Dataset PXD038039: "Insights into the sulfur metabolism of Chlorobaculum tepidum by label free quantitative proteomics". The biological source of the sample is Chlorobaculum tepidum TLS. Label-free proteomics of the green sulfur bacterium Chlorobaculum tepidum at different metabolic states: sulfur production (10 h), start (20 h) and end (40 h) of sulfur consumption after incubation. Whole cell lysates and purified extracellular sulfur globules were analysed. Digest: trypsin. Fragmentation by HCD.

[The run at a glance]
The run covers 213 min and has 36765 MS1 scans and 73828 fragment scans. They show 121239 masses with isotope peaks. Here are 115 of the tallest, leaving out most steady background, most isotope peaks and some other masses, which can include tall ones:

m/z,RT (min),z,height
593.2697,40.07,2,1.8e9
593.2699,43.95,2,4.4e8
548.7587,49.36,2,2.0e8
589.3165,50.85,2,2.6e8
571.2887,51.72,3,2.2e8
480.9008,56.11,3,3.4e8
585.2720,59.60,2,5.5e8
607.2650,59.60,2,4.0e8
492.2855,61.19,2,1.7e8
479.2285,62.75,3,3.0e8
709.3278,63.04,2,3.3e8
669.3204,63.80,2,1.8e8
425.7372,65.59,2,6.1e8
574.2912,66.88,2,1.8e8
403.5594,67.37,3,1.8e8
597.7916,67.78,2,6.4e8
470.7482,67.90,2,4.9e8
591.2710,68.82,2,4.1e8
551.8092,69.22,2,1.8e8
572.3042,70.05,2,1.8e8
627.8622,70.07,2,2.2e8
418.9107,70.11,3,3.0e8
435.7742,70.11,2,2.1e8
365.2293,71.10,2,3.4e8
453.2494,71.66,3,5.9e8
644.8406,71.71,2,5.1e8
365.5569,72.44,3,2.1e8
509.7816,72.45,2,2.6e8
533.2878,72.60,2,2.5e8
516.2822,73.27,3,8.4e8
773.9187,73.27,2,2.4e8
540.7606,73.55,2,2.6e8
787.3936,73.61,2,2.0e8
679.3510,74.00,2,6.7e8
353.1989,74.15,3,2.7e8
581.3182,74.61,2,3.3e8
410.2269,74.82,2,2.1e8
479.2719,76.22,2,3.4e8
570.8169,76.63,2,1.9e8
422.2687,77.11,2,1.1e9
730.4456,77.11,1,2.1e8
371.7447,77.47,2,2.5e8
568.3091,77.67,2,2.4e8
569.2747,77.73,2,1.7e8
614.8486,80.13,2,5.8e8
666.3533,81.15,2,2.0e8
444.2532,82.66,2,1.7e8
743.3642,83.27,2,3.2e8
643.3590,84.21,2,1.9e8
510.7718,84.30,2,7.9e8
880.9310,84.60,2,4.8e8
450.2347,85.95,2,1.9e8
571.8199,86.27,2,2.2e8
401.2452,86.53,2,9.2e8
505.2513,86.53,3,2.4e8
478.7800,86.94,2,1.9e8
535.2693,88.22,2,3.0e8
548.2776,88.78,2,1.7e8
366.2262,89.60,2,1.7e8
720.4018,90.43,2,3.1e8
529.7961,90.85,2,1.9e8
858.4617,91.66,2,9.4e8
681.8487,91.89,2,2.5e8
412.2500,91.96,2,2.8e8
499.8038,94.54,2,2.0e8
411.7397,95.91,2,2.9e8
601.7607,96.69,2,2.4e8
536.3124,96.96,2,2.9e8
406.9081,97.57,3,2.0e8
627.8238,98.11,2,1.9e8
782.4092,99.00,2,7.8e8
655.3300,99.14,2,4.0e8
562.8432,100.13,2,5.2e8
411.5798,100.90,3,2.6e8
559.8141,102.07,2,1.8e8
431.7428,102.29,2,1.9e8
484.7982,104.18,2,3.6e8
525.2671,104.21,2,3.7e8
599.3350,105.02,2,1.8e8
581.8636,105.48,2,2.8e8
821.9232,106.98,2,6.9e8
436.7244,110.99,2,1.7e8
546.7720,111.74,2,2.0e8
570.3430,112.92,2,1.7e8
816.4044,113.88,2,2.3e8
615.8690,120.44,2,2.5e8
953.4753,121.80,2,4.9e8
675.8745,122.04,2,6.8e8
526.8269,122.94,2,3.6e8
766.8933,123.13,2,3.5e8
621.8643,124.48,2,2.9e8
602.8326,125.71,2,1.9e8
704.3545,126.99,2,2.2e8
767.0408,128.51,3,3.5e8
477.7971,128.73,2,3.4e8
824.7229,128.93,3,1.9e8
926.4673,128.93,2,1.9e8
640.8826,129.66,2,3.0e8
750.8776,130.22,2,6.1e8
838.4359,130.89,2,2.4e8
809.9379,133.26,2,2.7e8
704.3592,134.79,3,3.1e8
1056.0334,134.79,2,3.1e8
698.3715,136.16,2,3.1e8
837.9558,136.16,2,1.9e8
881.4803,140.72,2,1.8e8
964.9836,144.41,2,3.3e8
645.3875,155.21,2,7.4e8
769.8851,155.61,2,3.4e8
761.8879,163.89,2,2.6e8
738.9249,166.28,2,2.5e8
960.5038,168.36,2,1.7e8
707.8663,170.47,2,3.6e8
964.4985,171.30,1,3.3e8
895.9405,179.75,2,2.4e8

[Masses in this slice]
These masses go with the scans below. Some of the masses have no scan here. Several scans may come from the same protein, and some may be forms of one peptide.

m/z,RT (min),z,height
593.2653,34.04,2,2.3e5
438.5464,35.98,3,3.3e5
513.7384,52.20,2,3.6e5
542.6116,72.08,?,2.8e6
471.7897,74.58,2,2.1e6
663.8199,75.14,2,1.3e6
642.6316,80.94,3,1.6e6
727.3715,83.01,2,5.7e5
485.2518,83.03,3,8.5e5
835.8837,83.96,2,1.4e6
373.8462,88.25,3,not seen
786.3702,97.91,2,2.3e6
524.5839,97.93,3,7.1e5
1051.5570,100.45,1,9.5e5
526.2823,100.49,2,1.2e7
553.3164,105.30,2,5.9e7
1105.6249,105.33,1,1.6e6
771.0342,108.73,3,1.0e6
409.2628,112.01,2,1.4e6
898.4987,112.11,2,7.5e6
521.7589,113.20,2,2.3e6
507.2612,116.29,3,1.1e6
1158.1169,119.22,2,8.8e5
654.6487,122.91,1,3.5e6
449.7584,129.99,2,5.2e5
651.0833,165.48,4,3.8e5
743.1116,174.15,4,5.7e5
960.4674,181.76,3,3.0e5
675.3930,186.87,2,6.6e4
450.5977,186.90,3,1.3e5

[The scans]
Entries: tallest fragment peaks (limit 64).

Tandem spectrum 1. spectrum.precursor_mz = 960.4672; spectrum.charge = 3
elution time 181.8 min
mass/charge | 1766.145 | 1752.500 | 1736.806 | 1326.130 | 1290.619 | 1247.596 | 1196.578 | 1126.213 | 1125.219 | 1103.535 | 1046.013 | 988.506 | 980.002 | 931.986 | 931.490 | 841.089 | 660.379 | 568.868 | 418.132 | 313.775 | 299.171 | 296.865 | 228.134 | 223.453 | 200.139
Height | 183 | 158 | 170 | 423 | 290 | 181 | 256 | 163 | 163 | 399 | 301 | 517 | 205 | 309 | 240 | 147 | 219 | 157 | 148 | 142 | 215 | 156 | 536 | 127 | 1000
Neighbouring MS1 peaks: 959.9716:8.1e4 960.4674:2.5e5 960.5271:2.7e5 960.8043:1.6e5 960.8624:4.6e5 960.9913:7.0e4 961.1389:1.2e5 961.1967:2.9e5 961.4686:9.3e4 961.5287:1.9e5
Possible identities: {"NIASTWDDNPETLLAYALDDVRETR at M+1": 0.90}
From: DNA-directed DNA polymerase (CT2284, Q8KA84)
Annotated peaks:
660.379 y5
931.490 y16^2
988.506 y17^2 +N
1046.013 y18^2 +D
1103.535 y19^2 +D
1196.578 y20^2 +W
1290.619 y22^2 +ST
1326.130 y23^2 +A
228.134 b2 +NI
299.171 b3 +A
980.002 y17-NH3^2
200.139 a2
931.986 y16^2+i

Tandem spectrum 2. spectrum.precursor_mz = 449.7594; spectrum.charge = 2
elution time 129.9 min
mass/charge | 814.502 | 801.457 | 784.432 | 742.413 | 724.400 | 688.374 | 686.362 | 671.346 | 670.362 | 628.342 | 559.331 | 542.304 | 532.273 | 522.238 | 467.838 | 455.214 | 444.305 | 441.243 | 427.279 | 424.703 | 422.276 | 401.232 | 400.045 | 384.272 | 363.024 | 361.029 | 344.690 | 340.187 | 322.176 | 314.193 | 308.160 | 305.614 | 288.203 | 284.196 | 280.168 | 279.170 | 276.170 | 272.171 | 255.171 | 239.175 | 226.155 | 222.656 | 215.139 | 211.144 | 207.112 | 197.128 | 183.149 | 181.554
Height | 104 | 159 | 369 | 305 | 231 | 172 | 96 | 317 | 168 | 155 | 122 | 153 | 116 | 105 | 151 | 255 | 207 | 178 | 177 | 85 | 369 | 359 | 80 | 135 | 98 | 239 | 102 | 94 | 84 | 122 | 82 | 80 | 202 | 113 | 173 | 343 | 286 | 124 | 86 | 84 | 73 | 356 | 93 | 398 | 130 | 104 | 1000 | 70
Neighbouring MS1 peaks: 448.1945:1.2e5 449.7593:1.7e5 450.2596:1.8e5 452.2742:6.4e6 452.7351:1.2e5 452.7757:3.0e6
Possible identities: {"PLEDLRR": 0.98}
From: Phytoene desaturase (CT1386, Q8KCM8)
Annotated peaks:
444.305 y3 +LRR
559.331 y4 +D
280.168 y4^2
688.374 y5 +E
344.690 y5^2
801.457 y6 +L
401.232 y6^2
211.144 b2 +PL
340.187 b3 +E
455.214 b4 +D
724.400 b6 +LR
314.193 y2-NH3
427.279 y3-NH3
542.304 y4-NH3
670.362 y5-H2O
671.346 y5-NH3
784.432 y6-NH3
322.176 b3-H2O
183.149 a2
441.243 p-NH3^2

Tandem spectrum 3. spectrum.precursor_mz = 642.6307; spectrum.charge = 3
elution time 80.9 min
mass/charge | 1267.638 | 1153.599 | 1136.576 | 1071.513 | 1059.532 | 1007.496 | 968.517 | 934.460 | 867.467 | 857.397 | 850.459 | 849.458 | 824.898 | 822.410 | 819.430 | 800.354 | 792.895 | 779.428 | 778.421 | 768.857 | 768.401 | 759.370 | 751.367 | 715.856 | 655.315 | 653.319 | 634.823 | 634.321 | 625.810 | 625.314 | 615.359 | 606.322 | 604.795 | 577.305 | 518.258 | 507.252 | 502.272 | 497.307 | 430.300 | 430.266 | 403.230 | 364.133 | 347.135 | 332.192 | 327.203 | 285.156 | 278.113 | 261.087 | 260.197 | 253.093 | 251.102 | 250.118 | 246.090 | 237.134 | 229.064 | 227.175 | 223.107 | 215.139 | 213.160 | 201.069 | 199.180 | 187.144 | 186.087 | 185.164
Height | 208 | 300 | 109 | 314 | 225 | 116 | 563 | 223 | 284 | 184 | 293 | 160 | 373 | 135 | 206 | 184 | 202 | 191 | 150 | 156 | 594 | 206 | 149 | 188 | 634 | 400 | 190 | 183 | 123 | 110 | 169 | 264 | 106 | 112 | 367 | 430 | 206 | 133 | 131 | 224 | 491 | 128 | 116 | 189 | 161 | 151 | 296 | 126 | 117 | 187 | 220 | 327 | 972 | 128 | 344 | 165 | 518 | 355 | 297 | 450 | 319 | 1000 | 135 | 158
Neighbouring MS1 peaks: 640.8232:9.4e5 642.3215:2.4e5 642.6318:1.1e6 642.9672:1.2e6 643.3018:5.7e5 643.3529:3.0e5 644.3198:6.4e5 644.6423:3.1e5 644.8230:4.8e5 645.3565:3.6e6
Possible identities: {"MNYSYNGQTVLHDAGQK": 0.99}
From: Phytoene desaturase (CT1386, Q8KCM8)
Annotated peaks:
332.192 y3 +GQK
403.230 y4 +A
518.258 y5 +D
655.315 y6 +H
768.401 y7 +L
867.467 y8 +V
968.517 y9 +T
1153.599 y11 +GQ
577.305 y11^2
1267.638 y12 +N
634.321 y12^2
715.856 y13^2 +Y
759.370 y14^2 +S
246.090 b2 +MN
751.367 y7-NH3
849.458 y8-H2O
1136.576 y11-NH3
625.314 y12-H2O^2
625.810 y12-NH3^2
229.064 b2-NH3
634.823 y12^2+i

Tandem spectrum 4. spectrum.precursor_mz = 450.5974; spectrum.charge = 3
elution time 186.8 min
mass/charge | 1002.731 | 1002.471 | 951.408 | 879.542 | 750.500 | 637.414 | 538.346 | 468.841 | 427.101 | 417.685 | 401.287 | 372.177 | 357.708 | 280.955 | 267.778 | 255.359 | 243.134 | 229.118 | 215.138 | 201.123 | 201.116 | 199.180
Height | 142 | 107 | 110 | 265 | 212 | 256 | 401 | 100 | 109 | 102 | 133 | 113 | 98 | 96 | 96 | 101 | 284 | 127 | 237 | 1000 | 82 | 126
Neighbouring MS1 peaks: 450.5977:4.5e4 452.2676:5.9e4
Possible identities: {"DLLEELVHIIR": 0.99}
From: DNA-directed DNA polymerase (CT2284, Q8KA84)
Annotated peaks:
401.287 y3 +IIR
538.346 y4 +H
637.414 y5 +V
750.500 y6 +L
879.542 y7 +E
229.118 b2 +DL
201.123 a2
215.138 LE-CO internal
243.134 LE internal
372.177 LEE internal

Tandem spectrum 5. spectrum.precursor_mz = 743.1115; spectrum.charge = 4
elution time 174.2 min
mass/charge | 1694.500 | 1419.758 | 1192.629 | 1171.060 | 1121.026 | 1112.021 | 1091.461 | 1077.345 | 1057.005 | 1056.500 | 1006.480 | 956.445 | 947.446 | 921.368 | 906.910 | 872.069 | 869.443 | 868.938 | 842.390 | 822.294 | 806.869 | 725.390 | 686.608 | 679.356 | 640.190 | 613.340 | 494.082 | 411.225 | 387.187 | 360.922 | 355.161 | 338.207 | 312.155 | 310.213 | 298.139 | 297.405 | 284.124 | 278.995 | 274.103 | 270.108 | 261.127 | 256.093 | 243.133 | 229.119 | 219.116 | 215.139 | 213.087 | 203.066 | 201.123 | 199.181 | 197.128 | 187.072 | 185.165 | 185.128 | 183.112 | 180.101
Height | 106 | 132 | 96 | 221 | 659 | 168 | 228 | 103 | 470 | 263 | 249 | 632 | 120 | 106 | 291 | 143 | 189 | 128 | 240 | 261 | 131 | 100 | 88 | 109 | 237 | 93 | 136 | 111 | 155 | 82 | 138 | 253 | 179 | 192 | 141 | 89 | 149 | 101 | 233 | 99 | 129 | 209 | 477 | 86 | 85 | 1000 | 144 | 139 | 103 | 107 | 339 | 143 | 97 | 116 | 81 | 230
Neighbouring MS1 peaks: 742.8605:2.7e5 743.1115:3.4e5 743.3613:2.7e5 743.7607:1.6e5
Possible identities: no confident match

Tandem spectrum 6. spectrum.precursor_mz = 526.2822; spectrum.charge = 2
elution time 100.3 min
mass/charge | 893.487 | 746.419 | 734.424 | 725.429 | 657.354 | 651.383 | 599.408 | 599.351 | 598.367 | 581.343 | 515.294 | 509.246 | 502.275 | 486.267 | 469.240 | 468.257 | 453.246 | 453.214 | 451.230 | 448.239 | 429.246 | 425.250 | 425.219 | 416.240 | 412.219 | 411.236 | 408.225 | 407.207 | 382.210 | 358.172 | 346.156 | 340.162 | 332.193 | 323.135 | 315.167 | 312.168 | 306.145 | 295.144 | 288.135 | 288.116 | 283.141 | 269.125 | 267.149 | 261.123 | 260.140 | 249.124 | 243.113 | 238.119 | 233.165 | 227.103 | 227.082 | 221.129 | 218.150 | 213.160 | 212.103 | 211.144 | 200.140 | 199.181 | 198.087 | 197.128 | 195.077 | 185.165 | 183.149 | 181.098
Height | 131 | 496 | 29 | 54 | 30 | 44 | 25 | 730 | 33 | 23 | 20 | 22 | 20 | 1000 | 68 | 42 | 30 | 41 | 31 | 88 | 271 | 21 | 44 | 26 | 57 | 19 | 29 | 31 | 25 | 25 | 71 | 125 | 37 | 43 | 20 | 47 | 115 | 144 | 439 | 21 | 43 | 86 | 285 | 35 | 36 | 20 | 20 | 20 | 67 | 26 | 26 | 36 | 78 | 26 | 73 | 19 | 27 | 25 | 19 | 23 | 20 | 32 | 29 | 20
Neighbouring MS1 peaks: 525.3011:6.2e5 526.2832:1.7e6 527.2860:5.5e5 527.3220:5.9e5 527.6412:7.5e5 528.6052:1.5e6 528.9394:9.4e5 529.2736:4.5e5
Possible identities: {"GTFFIGPNAK": 0.99}
From: Large ribosomal subunit assembly factor BipA (typA, Q8KCJ5)
Annotated peaks:
218.150 y2 +AK
332.193 y3 +N
429.246 y4 +P
486.267 y5 +G
599.351 y6 +I
746.419 y7 +F
893.487 y8 +F
306.145 b3 +GTF
453.214 b4 +F
200.140 y2-H2O
315.167 y3-NH3
411.236 y4-H2O
412.219 y4-NH3
469.240 y5-NH3
288.135 b3-H2O
425.219 a4
212.103 PN internal
221.129 TF-CO internal
249.124 TF internal
267.149 FF-CO internal
269.125 GPN internal
283.141 PNA internal
295.144 FF internal
340.162 GPNA internal
382.210 IGPN internal

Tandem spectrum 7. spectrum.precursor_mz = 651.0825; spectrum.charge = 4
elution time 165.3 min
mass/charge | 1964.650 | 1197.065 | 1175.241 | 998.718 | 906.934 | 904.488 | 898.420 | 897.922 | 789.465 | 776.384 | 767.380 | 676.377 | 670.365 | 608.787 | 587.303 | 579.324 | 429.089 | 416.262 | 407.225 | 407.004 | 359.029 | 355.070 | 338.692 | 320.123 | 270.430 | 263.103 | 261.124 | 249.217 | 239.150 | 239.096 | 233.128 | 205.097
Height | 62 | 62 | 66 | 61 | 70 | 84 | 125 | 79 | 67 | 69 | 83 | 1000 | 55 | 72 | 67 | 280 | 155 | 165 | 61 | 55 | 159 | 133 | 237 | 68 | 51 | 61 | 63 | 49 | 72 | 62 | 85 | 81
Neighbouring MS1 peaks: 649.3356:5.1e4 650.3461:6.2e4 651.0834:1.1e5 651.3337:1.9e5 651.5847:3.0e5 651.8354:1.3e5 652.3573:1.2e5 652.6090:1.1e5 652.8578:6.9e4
Possible identities: {"QKDPDVIEGHNIFGFDLPYLQR": 0.60, "other": 0.40}
From: DNA-directed DNA polymerase (CT2284, Q8KA84), if the peptide is right
Annotated peaks:
416.262 y3 +LQR
579.324 y4 +Y
676.377 y5 +P
338.692 y5^2
789.465 y6 +L
904.488 y7 +D
906.934 b16^2
239.150 b2-H2O
608.787 b11-NH3^2
897.922 b16-H2O^2
898.420 b16-NH3^2
205.097 FG internal
233.128 PY-CO internal
261.124 PY internal
263.103 FD internal
320.123 GFD internal

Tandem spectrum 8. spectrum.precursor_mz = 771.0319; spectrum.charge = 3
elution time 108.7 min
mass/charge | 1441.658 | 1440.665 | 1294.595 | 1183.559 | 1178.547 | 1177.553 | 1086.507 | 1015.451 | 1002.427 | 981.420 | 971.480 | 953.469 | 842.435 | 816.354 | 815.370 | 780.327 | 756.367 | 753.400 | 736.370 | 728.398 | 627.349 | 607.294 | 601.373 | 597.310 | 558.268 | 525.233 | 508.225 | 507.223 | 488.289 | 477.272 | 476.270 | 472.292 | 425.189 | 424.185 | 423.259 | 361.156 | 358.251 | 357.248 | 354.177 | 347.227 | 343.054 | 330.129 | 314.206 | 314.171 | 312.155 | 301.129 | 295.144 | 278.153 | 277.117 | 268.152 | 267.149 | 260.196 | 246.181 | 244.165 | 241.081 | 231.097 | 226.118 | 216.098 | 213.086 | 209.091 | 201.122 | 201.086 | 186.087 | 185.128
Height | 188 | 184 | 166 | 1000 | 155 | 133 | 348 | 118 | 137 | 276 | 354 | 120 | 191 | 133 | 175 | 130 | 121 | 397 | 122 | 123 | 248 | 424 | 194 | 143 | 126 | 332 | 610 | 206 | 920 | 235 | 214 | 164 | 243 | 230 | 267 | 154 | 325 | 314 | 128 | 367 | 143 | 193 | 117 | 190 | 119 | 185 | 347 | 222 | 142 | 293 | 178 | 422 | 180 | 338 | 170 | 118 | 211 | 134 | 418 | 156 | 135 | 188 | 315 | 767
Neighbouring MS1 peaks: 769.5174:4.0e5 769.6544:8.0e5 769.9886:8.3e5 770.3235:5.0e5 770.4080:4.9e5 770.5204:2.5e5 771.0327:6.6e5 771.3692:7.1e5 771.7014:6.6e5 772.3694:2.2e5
Possible identities: {"LAEEWNKEQPDENTGFYLK": 0.99}
From: DNA-directed DNA polymerase (CT2284, Q8KA84)
Annotated peaks:
260.196 y2 +LK
423.259 y3 +Y
627.349 y5 +GF
728.398 y6 +T
842.435 y7 +N
971.480 y8 +E
1086.507 y9 +D
1183.559 y10 +P
1440.665 y12 +EQ
185.128 b2 +LA
314.171 b3 +E
953.469 y8-H2O
1294.595 y11-NH3
330.129 AEE internal
558.268 EWNK internal
1441.658 y12+i

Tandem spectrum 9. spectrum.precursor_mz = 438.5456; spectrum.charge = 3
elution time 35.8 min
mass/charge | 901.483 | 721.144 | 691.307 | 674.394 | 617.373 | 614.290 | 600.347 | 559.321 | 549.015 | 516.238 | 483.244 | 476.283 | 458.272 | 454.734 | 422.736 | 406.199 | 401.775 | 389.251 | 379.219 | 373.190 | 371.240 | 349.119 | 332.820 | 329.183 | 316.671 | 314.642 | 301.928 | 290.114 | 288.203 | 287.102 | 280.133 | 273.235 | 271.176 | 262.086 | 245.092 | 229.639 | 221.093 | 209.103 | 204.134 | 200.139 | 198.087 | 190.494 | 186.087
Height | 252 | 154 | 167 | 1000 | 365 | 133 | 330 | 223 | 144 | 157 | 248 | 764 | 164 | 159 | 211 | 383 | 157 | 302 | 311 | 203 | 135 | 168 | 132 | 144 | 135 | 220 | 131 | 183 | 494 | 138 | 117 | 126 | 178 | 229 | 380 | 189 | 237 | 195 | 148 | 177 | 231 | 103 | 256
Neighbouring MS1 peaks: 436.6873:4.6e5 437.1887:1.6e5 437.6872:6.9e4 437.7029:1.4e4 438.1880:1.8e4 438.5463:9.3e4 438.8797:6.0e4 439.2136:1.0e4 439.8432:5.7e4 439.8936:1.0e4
Possible identities: {"KAEM[Oxidation]TNM[Oxidation]STLR": 0.99}
From: Large ribosomal subunit assembly factor BipA (typA, Q8KCJ5)
Annotated peaks:
288.203 y2 +LR
389.251 y3 +T
476.283 y4 +S
200.139 b2 +KA
329.183 b3 +E
691.307 b6 +M[Oxidation]TN
271.176 y2-NH3
371.240 y3-H2O
458.272 y4-H2O
229.639 y4-H2O^2
559.321 y5-CH4SO
280.133 b5-H2O^2
349.119 NM[Oxidation]S internal

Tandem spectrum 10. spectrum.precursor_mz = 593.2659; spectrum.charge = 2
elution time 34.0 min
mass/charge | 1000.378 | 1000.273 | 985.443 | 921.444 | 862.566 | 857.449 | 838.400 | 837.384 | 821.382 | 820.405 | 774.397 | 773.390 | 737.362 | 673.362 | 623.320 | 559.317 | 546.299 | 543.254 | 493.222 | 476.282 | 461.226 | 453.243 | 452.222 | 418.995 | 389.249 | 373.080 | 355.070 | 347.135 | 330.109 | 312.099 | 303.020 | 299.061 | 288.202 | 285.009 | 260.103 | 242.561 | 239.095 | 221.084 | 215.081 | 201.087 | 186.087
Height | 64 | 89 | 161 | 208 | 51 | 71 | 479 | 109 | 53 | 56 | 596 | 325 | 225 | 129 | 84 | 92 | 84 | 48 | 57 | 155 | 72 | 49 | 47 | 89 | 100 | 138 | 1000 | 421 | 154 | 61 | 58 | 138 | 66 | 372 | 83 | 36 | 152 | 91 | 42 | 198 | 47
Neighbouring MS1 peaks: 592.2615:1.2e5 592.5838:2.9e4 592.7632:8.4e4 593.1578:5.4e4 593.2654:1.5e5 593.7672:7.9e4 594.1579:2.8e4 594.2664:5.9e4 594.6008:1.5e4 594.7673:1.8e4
Relative to scan 9, this peptide measures about 128.10 Da lighter. Shared peaks include that scan's y2, y3 and y4. Moved by the same mass: scan 9's b3 to 201.087 (b2 here).
Possible identities: {"AEM[Oxidation]TNM[Oxidation]STLR": 0.99}
From: Large ribosomal subunit assembly factor BipA (typA, Q8KCJ5)
Annotated peaks:
288.202 y2 +LR
389.249 y3 +T
476.282 y4 +S
623.320 y5 +M[Oxidation]
737.362 y6 +N
838.400 y7 +T
985.443 y8 +M[Oxidation]
493.222 y8^2
201.087 b2 +AE
559.317 y5-CH4SO
673.362 y6-CH4SO
821.382 y7-NH3
921.444 y8-CH4SO
461.226 y8-CH4SO^2
330.109 b3-H2O

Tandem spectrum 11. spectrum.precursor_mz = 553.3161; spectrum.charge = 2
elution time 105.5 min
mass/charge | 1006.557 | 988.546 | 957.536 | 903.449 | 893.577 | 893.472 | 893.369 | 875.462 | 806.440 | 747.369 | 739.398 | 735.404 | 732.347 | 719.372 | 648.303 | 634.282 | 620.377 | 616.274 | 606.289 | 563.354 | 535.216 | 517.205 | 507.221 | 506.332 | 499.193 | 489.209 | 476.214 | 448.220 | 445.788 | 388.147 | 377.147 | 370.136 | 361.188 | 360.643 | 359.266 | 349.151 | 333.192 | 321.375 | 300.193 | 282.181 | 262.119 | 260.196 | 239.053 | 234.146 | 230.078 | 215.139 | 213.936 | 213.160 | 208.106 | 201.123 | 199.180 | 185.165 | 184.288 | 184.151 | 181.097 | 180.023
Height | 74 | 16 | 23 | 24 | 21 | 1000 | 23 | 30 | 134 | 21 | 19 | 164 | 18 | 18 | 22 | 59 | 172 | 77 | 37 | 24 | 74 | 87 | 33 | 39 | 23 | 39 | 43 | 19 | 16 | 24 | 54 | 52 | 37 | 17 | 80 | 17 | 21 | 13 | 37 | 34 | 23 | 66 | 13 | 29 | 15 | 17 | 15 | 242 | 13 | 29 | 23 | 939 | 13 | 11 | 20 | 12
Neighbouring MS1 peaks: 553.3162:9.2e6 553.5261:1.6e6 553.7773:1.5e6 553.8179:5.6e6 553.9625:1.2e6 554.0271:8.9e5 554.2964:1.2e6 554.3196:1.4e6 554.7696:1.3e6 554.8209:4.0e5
Possible identities: {"VISADGGFVLK": 0.99}
From: Putative regulatory protein FmdB zinc ribbon domain-containing protein (CT2097, Q8KAQ9)
Annotated peaks:
260.196 y2 +LK
359.266 y3 +V
506.332 y4 +F
563.354 y5 +G
282.181 y5^2
620.377 y6 +G
735.404 y7 +D
806.440 y8 +A
893.472 y9 +S
1006.557 y10 +I
213.160 b2 +VI
300.193 b3 +S
747.369 b8
875.462 y9-H2O
988.546 y10-H2O
185.165 a2
719.372 a8
201.123 IS internal
230.078 DGG internal
262.119 GGF internal
361.188 GGFV internal
377.147 DGGF internal

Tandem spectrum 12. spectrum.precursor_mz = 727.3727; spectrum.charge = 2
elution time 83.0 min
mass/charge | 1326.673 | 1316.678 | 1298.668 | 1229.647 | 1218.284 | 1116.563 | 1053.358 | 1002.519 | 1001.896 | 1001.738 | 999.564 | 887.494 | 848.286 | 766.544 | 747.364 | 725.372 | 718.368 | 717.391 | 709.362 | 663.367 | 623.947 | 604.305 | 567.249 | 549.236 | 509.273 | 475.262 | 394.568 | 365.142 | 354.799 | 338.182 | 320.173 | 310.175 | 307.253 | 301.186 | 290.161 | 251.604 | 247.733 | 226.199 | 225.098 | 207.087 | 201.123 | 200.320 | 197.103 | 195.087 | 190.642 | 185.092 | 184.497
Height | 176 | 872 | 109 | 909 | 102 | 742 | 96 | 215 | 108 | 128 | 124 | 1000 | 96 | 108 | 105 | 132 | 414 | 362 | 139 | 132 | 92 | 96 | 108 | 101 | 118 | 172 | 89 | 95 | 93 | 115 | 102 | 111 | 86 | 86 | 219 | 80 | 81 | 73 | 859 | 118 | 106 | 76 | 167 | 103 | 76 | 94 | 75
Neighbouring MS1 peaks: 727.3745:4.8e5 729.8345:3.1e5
Possible identities: {"HSINDGIIENSVR": 0.99}
From: Phospholipase C/D domain-containing protein (CT0571, Q8KEW1)
Annotated peaks:
475.262 y4
604.305 y5 +E
717.391 y6 +I
887.494 y8 +GI
1002.519 y9 +D
1116.563 y10 +N
1229.647 y11 +I
1316.678 y12 +S
225.098 b2 +HS
338.182 b3 +I
567.249 b5 +ND
1298.668 y12-H2O
207.087 b2-H2O
320.173 b3-H2O
549.236 b5-H2O
197.103 a2
718.368 p-H2O^2
201.123 SI internal

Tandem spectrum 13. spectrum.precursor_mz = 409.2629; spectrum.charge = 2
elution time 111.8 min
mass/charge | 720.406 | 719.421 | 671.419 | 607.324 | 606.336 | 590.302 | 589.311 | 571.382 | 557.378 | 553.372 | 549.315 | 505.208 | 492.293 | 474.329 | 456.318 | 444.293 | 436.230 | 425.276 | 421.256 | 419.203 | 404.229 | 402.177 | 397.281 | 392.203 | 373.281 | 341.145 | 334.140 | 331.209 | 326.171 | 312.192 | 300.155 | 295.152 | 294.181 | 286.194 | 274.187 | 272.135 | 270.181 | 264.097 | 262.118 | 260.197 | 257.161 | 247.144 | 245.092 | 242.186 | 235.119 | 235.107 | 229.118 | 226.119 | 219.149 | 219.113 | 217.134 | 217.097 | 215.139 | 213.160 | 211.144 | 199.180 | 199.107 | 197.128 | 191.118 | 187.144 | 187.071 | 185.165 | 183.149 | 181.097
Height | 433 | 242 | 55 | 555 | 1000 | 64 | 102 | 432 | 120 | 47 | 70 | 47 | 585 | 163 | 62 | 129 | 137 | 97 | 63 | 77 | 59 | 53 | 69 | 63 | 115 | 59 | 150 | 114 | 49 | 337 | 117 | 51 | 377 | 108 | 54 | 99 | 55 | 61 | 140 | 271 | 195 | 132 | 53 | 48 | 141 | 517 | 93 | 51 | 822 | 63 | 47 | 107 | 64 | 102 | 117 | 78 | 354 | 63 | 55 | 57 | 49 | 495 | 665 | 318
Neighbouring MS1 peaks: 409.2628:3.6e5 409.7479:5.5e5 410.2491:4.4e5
Possible identities: {"VFPTILK": 0.95}
From: DNA-directed DNA polymerase (CT2284, Q8KA84)
Annotated peaks:
260.197 y2 +LK
373.281 y3 +I
474.329 y4 +T
571.382 y5 +P
286.194 y5^2
247.144 b2 +VF
671.419 b6
242.186 y2-H2O
456.318 y4-H2O
553.372 y5-H2O
219.149 a2
Another precursor seems to contribute: VLGLFNR (2+), giving b2 213.160, b3 270.181, y3 436.230, y4 549.315, y5 606.336, y6 719.421

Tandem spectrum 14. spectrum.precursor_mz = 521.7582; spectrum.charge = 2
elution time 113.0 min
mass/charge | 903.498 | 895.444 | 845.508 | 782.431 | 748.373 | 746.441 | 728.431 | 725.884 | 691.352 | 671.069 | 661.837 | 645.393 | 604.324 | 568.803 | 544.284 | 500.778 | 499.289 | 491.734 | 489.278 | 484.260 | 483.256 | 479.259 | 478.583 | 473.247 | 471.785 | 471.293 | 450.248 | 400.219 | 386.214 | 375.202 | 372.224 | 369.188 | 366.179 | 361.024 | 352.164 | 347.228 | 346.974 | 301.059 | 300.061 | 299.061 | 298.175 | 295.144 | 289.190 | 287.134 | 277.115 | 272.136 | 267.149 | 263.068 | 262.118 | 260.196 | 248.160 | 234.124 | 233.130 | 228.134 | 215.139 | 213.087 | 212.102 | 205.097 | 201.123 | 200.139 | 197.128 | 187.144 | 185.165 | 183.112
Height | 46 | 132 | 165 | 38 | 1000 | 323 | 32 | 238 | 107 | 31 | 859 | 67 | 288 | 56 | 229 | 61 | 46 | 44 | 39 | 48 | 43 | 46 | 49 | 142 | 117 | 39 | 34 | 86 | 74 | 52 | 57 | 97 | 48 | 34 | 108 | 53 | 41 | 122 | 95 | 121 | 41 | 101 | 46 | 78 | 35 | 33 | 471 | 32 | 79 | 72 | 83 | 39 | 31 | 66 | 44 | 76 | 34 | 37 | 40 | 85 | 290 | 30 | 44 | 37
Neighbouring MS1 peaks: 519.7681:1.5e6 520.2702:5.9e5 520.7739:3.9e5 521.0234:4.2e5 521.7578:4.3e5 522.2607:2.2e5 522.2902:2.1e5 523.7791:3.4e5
Possible identities: {"FFGFASPNR": 0.99}
From: DNA-directed DNA polymerase (CT2284, Q8KA84)
Annotated peaks:
386.214 y3 +PNR
473.247 y4 +S
544.284 y5 +A
691.352 y6 +F
748.373 y7 +G
895.444 y8 +F
295.144 b2 +FF
352.164 b3 +G
272.136 y2-NH3
369.188 y3-NH3
366.179 y7-NH3^2
267.149 a2

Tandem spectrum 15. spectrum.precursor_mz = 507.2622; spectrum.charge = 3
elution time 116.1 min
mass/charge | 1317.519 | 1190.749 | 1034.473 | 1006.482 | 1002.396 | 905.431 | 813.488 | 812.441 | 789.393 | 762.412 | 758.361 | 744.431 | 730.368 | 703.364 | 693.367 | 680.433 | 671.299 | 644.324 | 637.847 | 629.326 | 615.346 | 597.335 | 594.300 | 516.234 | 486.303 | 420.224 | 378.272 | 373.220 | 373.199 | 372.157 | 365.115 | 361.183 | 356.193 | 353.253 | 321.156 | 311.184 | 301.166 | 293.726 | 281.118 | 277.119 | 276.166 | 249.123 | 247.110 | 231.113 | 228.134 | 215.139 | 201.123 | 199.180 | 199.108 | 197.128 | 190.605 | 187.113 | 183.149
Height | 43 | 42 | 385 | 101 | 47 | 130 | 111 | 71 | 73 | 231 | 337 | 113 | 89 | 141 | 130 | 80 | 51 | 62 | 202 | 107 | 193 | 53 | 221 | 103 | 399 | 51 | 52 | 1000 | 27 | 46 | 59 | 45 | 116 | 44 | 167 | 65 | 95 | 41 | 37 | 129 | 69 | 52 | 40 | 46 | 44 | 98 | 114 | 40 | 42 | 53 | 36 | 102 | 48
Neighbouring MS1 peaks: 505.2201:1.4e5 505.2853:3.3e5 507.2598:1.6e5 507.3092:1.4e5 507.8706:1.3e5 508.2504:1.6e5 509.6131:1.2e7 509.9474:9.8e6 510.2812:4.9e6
Possible identities: {"GGMNRLEFEIPTR": 0.99}
From: Large ribosomal subunit assembly factor BipA (typA, Q8KCJ5)
Annotated peaks:
276.166 y2 +TR
373.220 y3 +P
187.113 y3^2
486.303 y4 +I
615.346 y5 +E
762.412 y6 +F
637.847 y10^2
703.364 y11^2 +M
516.234 b5
758.361 b7 +LE
905.431 b8 +F
1034.473 b9 +E
356.193 y3-NH3
597.335 y5-H2O
373.199 y6-NH3^2
730.368 a7
1006.482 a9
199.108 PT internal
249.123 EF-CO internal
277.119 EF internal

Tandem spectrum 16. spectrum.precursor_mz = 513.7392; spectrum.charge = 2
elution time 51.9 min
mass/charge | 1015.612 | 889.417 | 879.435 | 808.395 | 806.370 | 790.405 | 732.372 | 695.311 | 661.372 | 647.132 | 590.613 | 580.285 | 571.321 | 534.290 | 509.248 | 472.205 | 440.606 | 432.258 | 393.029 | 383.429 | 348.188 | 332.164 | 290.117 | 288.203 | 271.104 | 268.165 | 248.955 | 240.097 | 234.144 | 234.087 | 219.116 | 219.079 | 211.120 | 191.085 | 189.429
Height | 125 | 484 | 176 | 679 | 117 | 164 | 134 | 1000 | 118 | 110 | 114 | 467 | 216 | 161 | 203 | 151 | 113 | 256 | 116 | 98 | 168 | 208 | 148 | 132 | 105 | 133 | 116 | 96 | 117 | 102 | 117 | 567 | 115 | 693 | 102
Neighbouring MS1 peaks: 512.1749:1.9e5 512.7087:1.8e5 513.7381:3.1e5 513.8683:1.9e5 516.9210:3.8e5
Possible identities: unidentified

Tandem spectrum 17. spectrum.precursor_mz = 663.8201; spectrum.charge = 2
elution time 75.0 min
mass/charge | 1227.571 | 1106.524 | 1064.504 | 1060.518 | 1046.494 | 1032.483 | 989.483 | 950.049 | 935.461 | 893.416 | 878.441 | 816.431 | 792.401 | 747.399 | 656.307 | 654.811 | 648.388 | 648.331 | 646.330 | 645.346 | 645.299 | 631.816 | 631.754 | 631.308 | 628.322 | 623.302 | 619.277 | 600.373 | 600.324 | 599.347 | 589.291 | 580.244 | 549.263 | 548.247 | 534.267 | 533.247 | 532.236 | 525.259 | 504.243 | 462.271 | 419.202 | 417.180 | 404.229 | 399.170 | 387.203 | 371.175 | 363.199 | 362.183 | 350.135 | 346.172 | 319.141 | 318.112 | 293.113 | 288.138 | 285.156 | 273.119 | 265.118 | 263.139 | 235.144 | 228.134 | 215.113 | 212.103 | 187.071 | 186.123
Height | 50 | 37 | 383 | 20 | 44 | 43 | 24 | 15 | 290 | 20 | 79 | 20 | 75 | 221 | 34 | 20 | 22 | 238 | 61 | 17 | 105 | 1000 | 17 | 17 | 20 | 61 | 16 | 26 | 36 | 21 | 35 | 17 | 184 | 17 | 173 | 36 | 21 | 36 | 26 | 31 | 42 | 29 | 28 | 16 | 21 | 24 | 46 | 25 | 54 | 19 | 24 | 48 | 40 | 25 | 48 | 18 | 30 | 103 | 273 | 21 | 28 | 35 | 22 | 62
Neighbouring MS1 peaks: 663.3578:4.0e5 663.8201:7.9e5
Possible identities: {"VYEGMVVGESTR": 0.99}
From: Large ribosomal subunit assembly factor BipA (typA, Q8KCJ5)
Annotated peaks:
363.199 y3 +STR
549.263 y5 +GE
648.331 y6 +V
747.399 y7 +V
878.441 y8 +M
935.461 y9 +G
1064.504 y10 +E
1227.571 y11 +Y
263.139 b2 +VY
580.244 b5 +EGM
346.172 y3-NH3
532.236 y5-NH3
631.308 y6-NH3
1046.494 y10-H2O
235.144 a2
654.811 p-H2O^2
187.071 EG internal
265.118 YE-CO internal
288.138 GMV internal
293.113 YE internal
318.112 EGM internal
350.135 YEG internal
387.203 GMVV internal
417.180 EGMV internal

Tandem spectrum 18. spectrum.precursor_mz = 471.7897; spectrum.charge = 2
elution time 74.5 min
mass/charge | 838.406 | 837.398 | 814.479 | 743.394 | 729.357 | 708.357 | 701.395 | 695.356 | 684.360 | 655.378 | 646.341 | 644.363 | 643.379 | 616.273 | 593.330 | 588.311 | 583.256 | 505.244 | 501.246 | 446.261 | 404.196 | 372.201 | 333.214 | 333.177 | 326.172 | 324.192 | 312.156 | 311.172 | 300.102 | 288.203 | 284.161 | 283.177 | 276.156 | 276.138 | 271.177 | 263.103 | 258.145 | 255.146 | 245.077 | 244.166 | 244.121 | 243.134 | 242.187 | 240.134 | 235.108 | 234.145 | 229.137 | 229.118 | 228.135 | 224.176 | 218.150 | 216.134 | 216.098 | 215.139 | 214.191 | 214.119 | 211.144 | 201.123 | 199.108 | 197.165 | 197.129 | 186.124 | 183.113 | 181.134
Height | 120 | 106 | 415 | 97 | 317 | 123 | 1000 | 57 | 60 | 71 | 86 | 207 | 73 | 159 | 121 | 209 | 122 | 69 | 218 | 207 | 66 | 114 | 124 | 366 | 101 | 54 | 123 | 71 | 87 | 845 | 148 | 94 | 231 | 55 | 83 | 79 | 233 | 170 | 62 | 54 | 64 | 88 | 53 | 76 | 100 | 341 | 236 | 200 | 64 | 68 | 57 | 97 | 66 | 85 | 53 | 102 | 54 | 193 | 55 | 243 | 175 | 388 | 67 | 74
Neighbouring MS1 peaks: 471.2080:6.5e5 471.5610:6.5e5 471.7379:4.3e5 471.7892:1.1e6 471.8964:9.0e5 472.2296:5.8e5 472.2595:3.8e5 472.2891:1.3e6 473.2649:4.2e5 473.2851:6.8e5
Possible identities: {"KILNADLR": 0.99}
From: Large ribosomal subunit assembly factor BipA (typA, Q8KCJ5)
Annotated peaks:
288.203 y2 +LR
588.311 y5 +NAD
701.395 y6 +L
814.479 y7 +I
242.187 b2 +KI
655.378 b6
271.177 y2-NH3
224.176 b2-H2O
214.191 a2

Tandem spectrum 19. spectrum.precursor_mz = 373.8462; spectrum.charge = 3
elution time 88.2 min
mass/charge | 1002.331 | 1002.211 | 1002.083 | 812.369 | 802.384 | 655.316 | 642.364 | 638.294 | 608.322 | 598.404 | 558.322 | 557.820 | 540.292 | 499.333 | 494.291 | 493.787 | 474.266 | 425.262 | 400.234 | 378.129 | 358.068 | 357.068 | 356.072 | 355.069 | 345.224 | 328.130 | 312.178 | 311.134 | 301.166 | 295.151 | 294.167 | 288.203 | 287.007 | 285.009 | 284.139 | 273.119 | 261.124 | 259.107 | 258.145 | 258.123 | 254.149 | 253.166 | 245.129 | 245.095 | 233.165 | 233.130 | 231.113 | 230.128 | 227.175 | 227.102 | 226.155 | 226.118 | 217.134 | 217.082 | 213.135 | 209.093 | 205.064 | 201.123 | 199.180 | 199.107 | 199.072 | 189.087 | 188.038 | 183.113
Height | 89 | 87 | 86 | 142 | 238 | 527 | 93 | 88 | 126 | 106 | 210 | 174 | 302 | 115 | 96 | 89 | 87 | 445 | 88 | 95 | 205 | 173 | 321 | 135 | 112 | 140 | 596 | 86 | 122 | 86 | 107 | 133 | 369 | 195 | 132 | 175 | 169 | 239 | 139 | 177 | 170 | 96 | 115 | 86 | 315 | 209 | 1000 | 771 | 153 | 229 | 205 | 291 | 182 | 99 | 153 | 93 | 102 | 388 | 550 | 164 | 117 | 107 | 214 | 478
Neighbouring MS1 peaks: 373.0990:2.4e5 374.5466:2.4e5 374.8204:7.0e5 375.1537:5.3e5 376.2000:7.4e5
Possible identities: {"GM[Oxidation]LFDDLHR": 0.99}
From: DNA-directed DNA polymerase (CT2284, Q8KA84)
Annotated peaks:
312.178 y2 +HR
425.262 y3 +L
213.135 y3^2
540.292 y4 +D
655.316 y5 +D
802.384 y6 +F
205.064 b2 +GM[Oxidation]
294.167 y2-H2O
295.151 y2-NH3
638.294 y5-NH3
254.149 b3-CH4SO

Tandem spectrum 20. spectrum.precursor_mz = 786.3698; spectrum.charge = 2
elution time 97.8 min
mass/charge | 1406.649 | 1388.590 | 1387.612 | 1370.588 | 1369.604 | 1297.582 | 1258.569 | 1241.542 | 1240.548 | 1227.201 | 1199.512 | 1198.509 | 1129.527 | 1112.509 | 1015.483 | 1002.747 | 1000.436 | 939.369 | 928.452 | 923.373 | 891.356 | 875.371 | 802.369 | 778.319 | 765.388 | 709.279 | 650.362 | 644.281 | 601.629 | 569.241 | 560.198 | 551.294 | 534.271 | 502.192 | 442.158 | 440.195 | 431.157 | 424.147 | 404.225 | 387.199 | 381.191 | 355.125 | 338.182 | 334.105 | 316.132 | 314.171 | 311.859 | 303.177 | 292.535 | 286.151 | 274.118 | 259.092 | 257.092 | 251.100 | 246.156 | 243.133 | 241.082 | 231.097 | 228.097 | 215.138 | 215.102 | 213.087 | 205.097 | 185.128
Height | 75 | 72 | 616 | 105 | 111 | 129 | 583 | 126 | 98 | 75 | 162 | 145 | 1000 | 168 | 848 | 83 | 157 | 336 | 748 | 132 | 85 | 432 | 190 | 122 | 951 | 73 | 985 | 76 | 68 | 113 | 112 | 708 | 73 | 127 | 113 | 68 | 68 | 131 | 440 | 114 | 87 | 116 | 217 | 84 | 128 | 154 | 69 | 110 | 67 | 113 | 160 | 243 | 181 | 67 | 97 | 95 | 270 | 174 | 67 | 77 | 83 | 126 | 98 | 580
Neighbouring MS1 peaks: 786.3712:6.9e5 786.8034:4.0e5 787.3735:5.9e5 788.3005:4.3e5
Possible identities: {"AIEENSYDVFTQR": 0.99}
From: Phytoene desaturase (CT1386, Q8KCM8)
Annotated peaks:
303.177 y2 +QR
404.225 y3 +T
551.294 y4 +F
650.362 y5 +V
765.388 y6 +D
928.452 y7 +Y
1015.483 y8 +S
1129.527 y9 +N
1258.569 y10 +E
1387.612 y11 +E
185.128 b2 +AI
314.171 b3 +E
286.151 y2-NH3
387.199 y3-NH3
534.271 y4-NH3
1112.509 y9-NH3
1240.548 y10-H2O
1241.542 y10-NH3
1369.604 y11-H2O
1370.588 y11-NH3
215.102 DV internal
215.138 IE-CO internal
231.097 EE-CO internal
241.082 EE-H2O internal
243.133 IE internal
259.092 EE internal
Another precursor seems to contribute: ADM[Oxidation]PAMPPGGM[Oxidation]GGGMY (2+), giving b3 334.105, b4 431.157, b5 502.192, y10 939.369

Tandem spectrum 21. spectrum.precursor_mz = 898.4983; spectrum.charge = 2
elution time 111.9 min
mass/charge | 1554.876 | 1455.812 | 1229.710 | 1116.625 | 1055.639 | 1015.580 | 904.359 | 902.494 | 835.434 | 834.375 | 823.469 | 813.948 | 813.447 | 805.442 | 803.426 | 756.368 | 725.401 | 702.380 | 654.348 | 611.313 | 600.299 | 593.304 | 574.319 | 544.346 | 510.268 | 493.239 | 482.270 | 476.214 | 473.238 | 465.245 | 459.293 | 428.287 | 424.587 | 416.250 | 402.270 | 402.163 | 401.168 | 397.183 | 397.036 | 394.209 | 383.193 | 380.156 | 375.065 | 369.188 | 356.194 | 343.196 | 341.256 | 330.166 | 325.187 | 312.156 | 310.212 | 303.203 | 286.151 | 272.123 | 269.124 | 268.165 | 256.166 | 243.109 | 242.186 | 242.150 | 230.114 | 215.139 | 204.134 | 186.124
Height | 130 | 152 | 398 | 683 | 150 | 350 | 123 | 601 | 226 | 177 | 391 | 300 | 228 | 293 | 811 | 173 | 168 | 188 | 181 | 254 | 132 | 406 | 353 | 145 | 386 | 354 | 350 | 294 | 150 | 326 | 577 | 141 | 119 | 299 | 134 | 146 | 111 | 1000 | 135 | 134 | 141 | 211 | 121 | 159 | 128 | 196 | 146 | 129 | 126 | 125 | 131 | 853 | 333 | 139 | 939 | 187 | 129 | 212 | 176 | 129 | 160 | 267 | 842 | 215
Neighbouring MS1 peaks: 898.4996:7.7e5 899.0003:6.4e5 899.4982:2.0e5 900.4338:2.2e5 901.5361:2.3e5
Possible identities: {"VAPGNQLTLVTQDGVVGK": 0.99}
From: Large ribosomal subunit assembly factor BipA (typA, Q8KCJ5)
Annotated peaks:
204.134 y2 +GK
303.203 y3 +V
402.270 y4 +V
459.293 y5 +G
574.319 y6 +D
702.380 y7 +Q
803.426 y8 +T
902.494 y9 +V
1015.580 y10 +L
1116.625 y11 +T
1229.710 y12 +L
813.447 y16^2
268.165 b3 +VAP
325.187 b4 +G
186.124 y2-H2O
256.166 GVV internal
269.124 PGN internal
272.123 DGV internal
343.196 QLT internal
356.194 NQL internal
397.183 PGNQ internal
402.163 TQDG internal
510.268 PGNQL internal
611.313 PGNQLT internal
813.948 y16^2+i

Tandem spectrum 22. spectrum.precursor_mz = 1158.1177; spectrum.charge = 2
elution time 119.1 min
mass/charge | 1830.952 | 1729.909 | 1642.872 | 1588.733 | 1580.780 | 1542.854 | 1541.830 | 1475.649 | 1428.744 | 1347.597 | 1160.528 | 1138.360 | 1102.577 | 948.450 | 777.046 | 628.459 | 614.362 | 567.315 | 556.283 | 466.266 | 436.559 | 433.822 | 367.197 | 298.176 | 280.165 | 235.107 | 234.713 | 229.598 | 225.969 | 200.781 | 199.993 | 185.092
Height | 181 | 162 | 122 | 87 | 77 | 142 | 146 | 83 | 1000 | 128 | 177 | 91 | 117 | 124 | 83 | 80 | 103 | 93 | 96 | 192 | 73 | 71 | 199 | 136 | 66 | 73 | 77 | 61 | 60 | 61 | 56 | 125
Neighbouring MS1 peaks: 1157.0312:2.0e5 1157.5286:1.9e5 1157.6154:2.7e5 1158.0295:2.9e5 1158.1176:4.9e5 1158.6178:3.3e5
Possible identities: {"SPLSVTSTLPASASVNTSPQTIR at M+1": 0.90}
From: SbsA Ig-like domain-containing protein (CT2013, Q8KAY5)
Annotated peaks:
614.362 y5
1102.577 y10
1428.744 y14
1541.830 y15 +L
1642.872 y16 +T
1729.909 y17 +S
1830.952 y18 +T
185.092 b2 +SP
298.176 b3 +L
280.165 b3-H2O
367.197 b4-H2O
466.266 b5-H2O
567.315 b6-H2O

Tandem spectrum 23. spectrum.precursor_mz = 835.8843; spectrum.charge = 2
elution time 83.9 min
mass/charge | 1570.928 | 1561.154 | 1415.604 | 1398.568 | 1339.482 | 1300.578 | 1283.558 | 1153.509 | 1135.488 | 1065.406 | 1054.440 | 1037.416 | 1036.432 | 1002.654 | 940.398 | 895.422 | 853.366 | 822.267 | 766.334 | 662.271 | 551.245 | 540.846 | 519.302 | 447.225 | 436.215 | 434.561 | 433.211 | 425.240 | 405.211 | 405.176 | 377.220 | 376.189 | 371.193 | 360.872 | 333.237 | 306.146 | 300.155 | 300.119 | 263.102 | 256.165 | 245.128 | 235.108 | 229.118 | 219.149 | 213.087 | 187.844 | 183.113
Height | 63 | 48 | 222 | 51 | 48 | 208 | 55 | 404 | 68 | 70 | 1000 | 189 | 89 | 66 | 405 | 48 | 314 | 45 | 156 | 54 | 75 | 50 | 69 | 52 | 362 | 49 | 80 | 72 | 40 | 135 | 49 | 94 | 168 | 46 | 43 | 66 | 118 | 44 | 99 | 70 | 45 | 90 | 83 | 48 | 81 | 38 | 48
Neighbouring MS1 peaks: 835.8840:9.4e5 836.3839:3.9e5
Possible identities: {"AALDFVNSSSQDSSSR": 0.99}
From: DNA-directed DNA polymerase (CT2284, Q8KA84)
Annotated peaks:
436.215 y4
551.245 y5 +D
766.334 y7 +SQ
853.366 y8 +S
940.398 y9 +S
1054.440 y10 +N
1153.509 y11 +V
1300.578 y12 +F
1415.604 y13 +D
256.165 b3 +AAL
371.193 b4 +D
245.128 y2-NH3
662.271 y6-NH3
1036.432 y10-H2O
1037.416 y10-NH3
1283.558 y12-NH3
1398.568 y13-NH3
229.118 LD internal
235.108 DF-CO internal
263.102 DF internal
300.155 ALD internal
376.189 LDF internal
447.225 ALDF internal

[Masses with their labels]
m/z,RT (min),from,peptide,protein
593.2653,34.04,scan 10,AEM[Oxidation]TNM[Oxidation]STLR,typA
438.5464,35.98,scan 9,KAEM[Oxidation]TNM[Oxidation]STLR,typA
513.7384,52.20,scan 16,unassigned,-
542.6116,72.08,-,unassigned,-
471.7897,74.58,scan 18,KILNADLR,typA
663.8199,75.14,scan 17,VYEGMVVGESTR,typA
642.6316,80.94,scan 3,MNYSYNGQTVLHDAGQK,Phytoene desaturase (Q8KCM8)
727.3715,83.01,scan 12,HSINDGIIENSVR,Phospholipase C/D domain-containing protein (Q8KEW1)
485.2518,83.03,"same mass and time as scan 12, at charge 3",HSINDGIIENSVR,Phospholipase C/D domain-containing protein (Q8KEW1)
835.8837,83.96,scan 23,AALDFVNSSSQDSSSR,DNA-directed DNA polymerase (Q8KA84)
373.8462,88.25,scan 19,GM[Oxidation]LFDDLHR,DNA-directed DNA polymerase (Q8KA84)
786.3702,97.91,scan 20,AIEENSYDVFTQR,Phytoene desaturase (Q8KCM8)
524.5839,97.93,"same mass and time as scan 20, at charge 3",AIEENSYDVFTQR,Phytoene desaturase (Q8KCM8)
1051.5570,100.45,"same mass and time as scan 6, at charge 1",GTFFIGPNAK,typA
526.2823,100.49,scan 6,GTFFIGPNAK,typA
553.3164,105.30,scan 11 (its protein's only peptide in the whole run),VISADGGFVLK,Putative regulatory protein FmdB zinc ribbon domain-containing protein (Q8KAQ9) (rests on one peptide)
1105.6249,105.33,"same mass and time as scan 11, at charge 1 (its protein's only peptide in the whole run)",VISADGGFVLK,Putative regulatory protein FmdB zinc ribbon domain-containing protein (Q8KAQ9) (rests on one peptide)
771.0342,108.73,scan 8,LAEEWNKEQPDENTGFYLK,DNA-directed DNA polymerase (Q8KA84)
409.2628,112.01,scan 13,VFPTILK,DNA-directed DNA polymerase (Q8KA84)
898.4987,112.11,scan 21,VAPGNQLTLVTQDGVVGK,typA
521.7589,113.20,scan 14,FFGFASPNR,DNA-directed DNA polymerase (Q8KA84)
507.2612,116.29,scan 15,GGMNRLEFEIPTR,typA
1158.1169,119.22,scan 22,SPLSVTSTLPASASVNTSPQTIR at M+1,SbsA Ig-like domain-containing protein (Q8KAY5)
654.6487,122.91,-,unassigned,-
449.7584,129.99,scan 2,PLEDLRR,Phytoene desaturase (Q8KCM8)
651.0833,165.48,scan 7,QKDPDVIEGHNIFGFDLPYLQR (uncertain),"DNA-directed DNA polymerase (Q8KA84), if the peptide is right"
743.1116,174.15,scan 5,unassigned,-
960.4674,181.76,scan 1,NIASTWDDNPETLLAYALDDVRETR at M+1,DNA-directed DNA polymerase (Q8KA84)
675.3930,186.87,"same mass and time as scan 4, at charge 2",DLLEELVHIIR,DNA-directed DNA polymerase (Q8KA84)
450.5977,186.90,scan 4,DLLEELVHIIR,DNA-directed DNA polymerase (Q8KA84)

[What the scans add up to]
- Scans 1, 4, 8, 13, 14, 19 and 23: 7 peptides of DNA-directed DNA polymerase (CT2284, Q8KA84). These scans cover residues 108-123, 158-166, 215-225, 319-327, 334-358, 458-464 and 732-750 of its 806 residues. Scan 7 may belong here too.
- Scans 2, 3 and 20: 3 peptides of Phytoene desaturase (CT1386, Q8KCM8). These scans cover residues 1-17, 206-212 and 275-287 of its 310 residues.
- Scans 6, 9, 10, 15, 17, 18 and 21: 7 peptides of Large ribosomal subunit assembly factor BipA (typA, Q8KCJ5). These scans cover residues 233-250, 425-448, 509-530 and 591-598 of its 609 residues.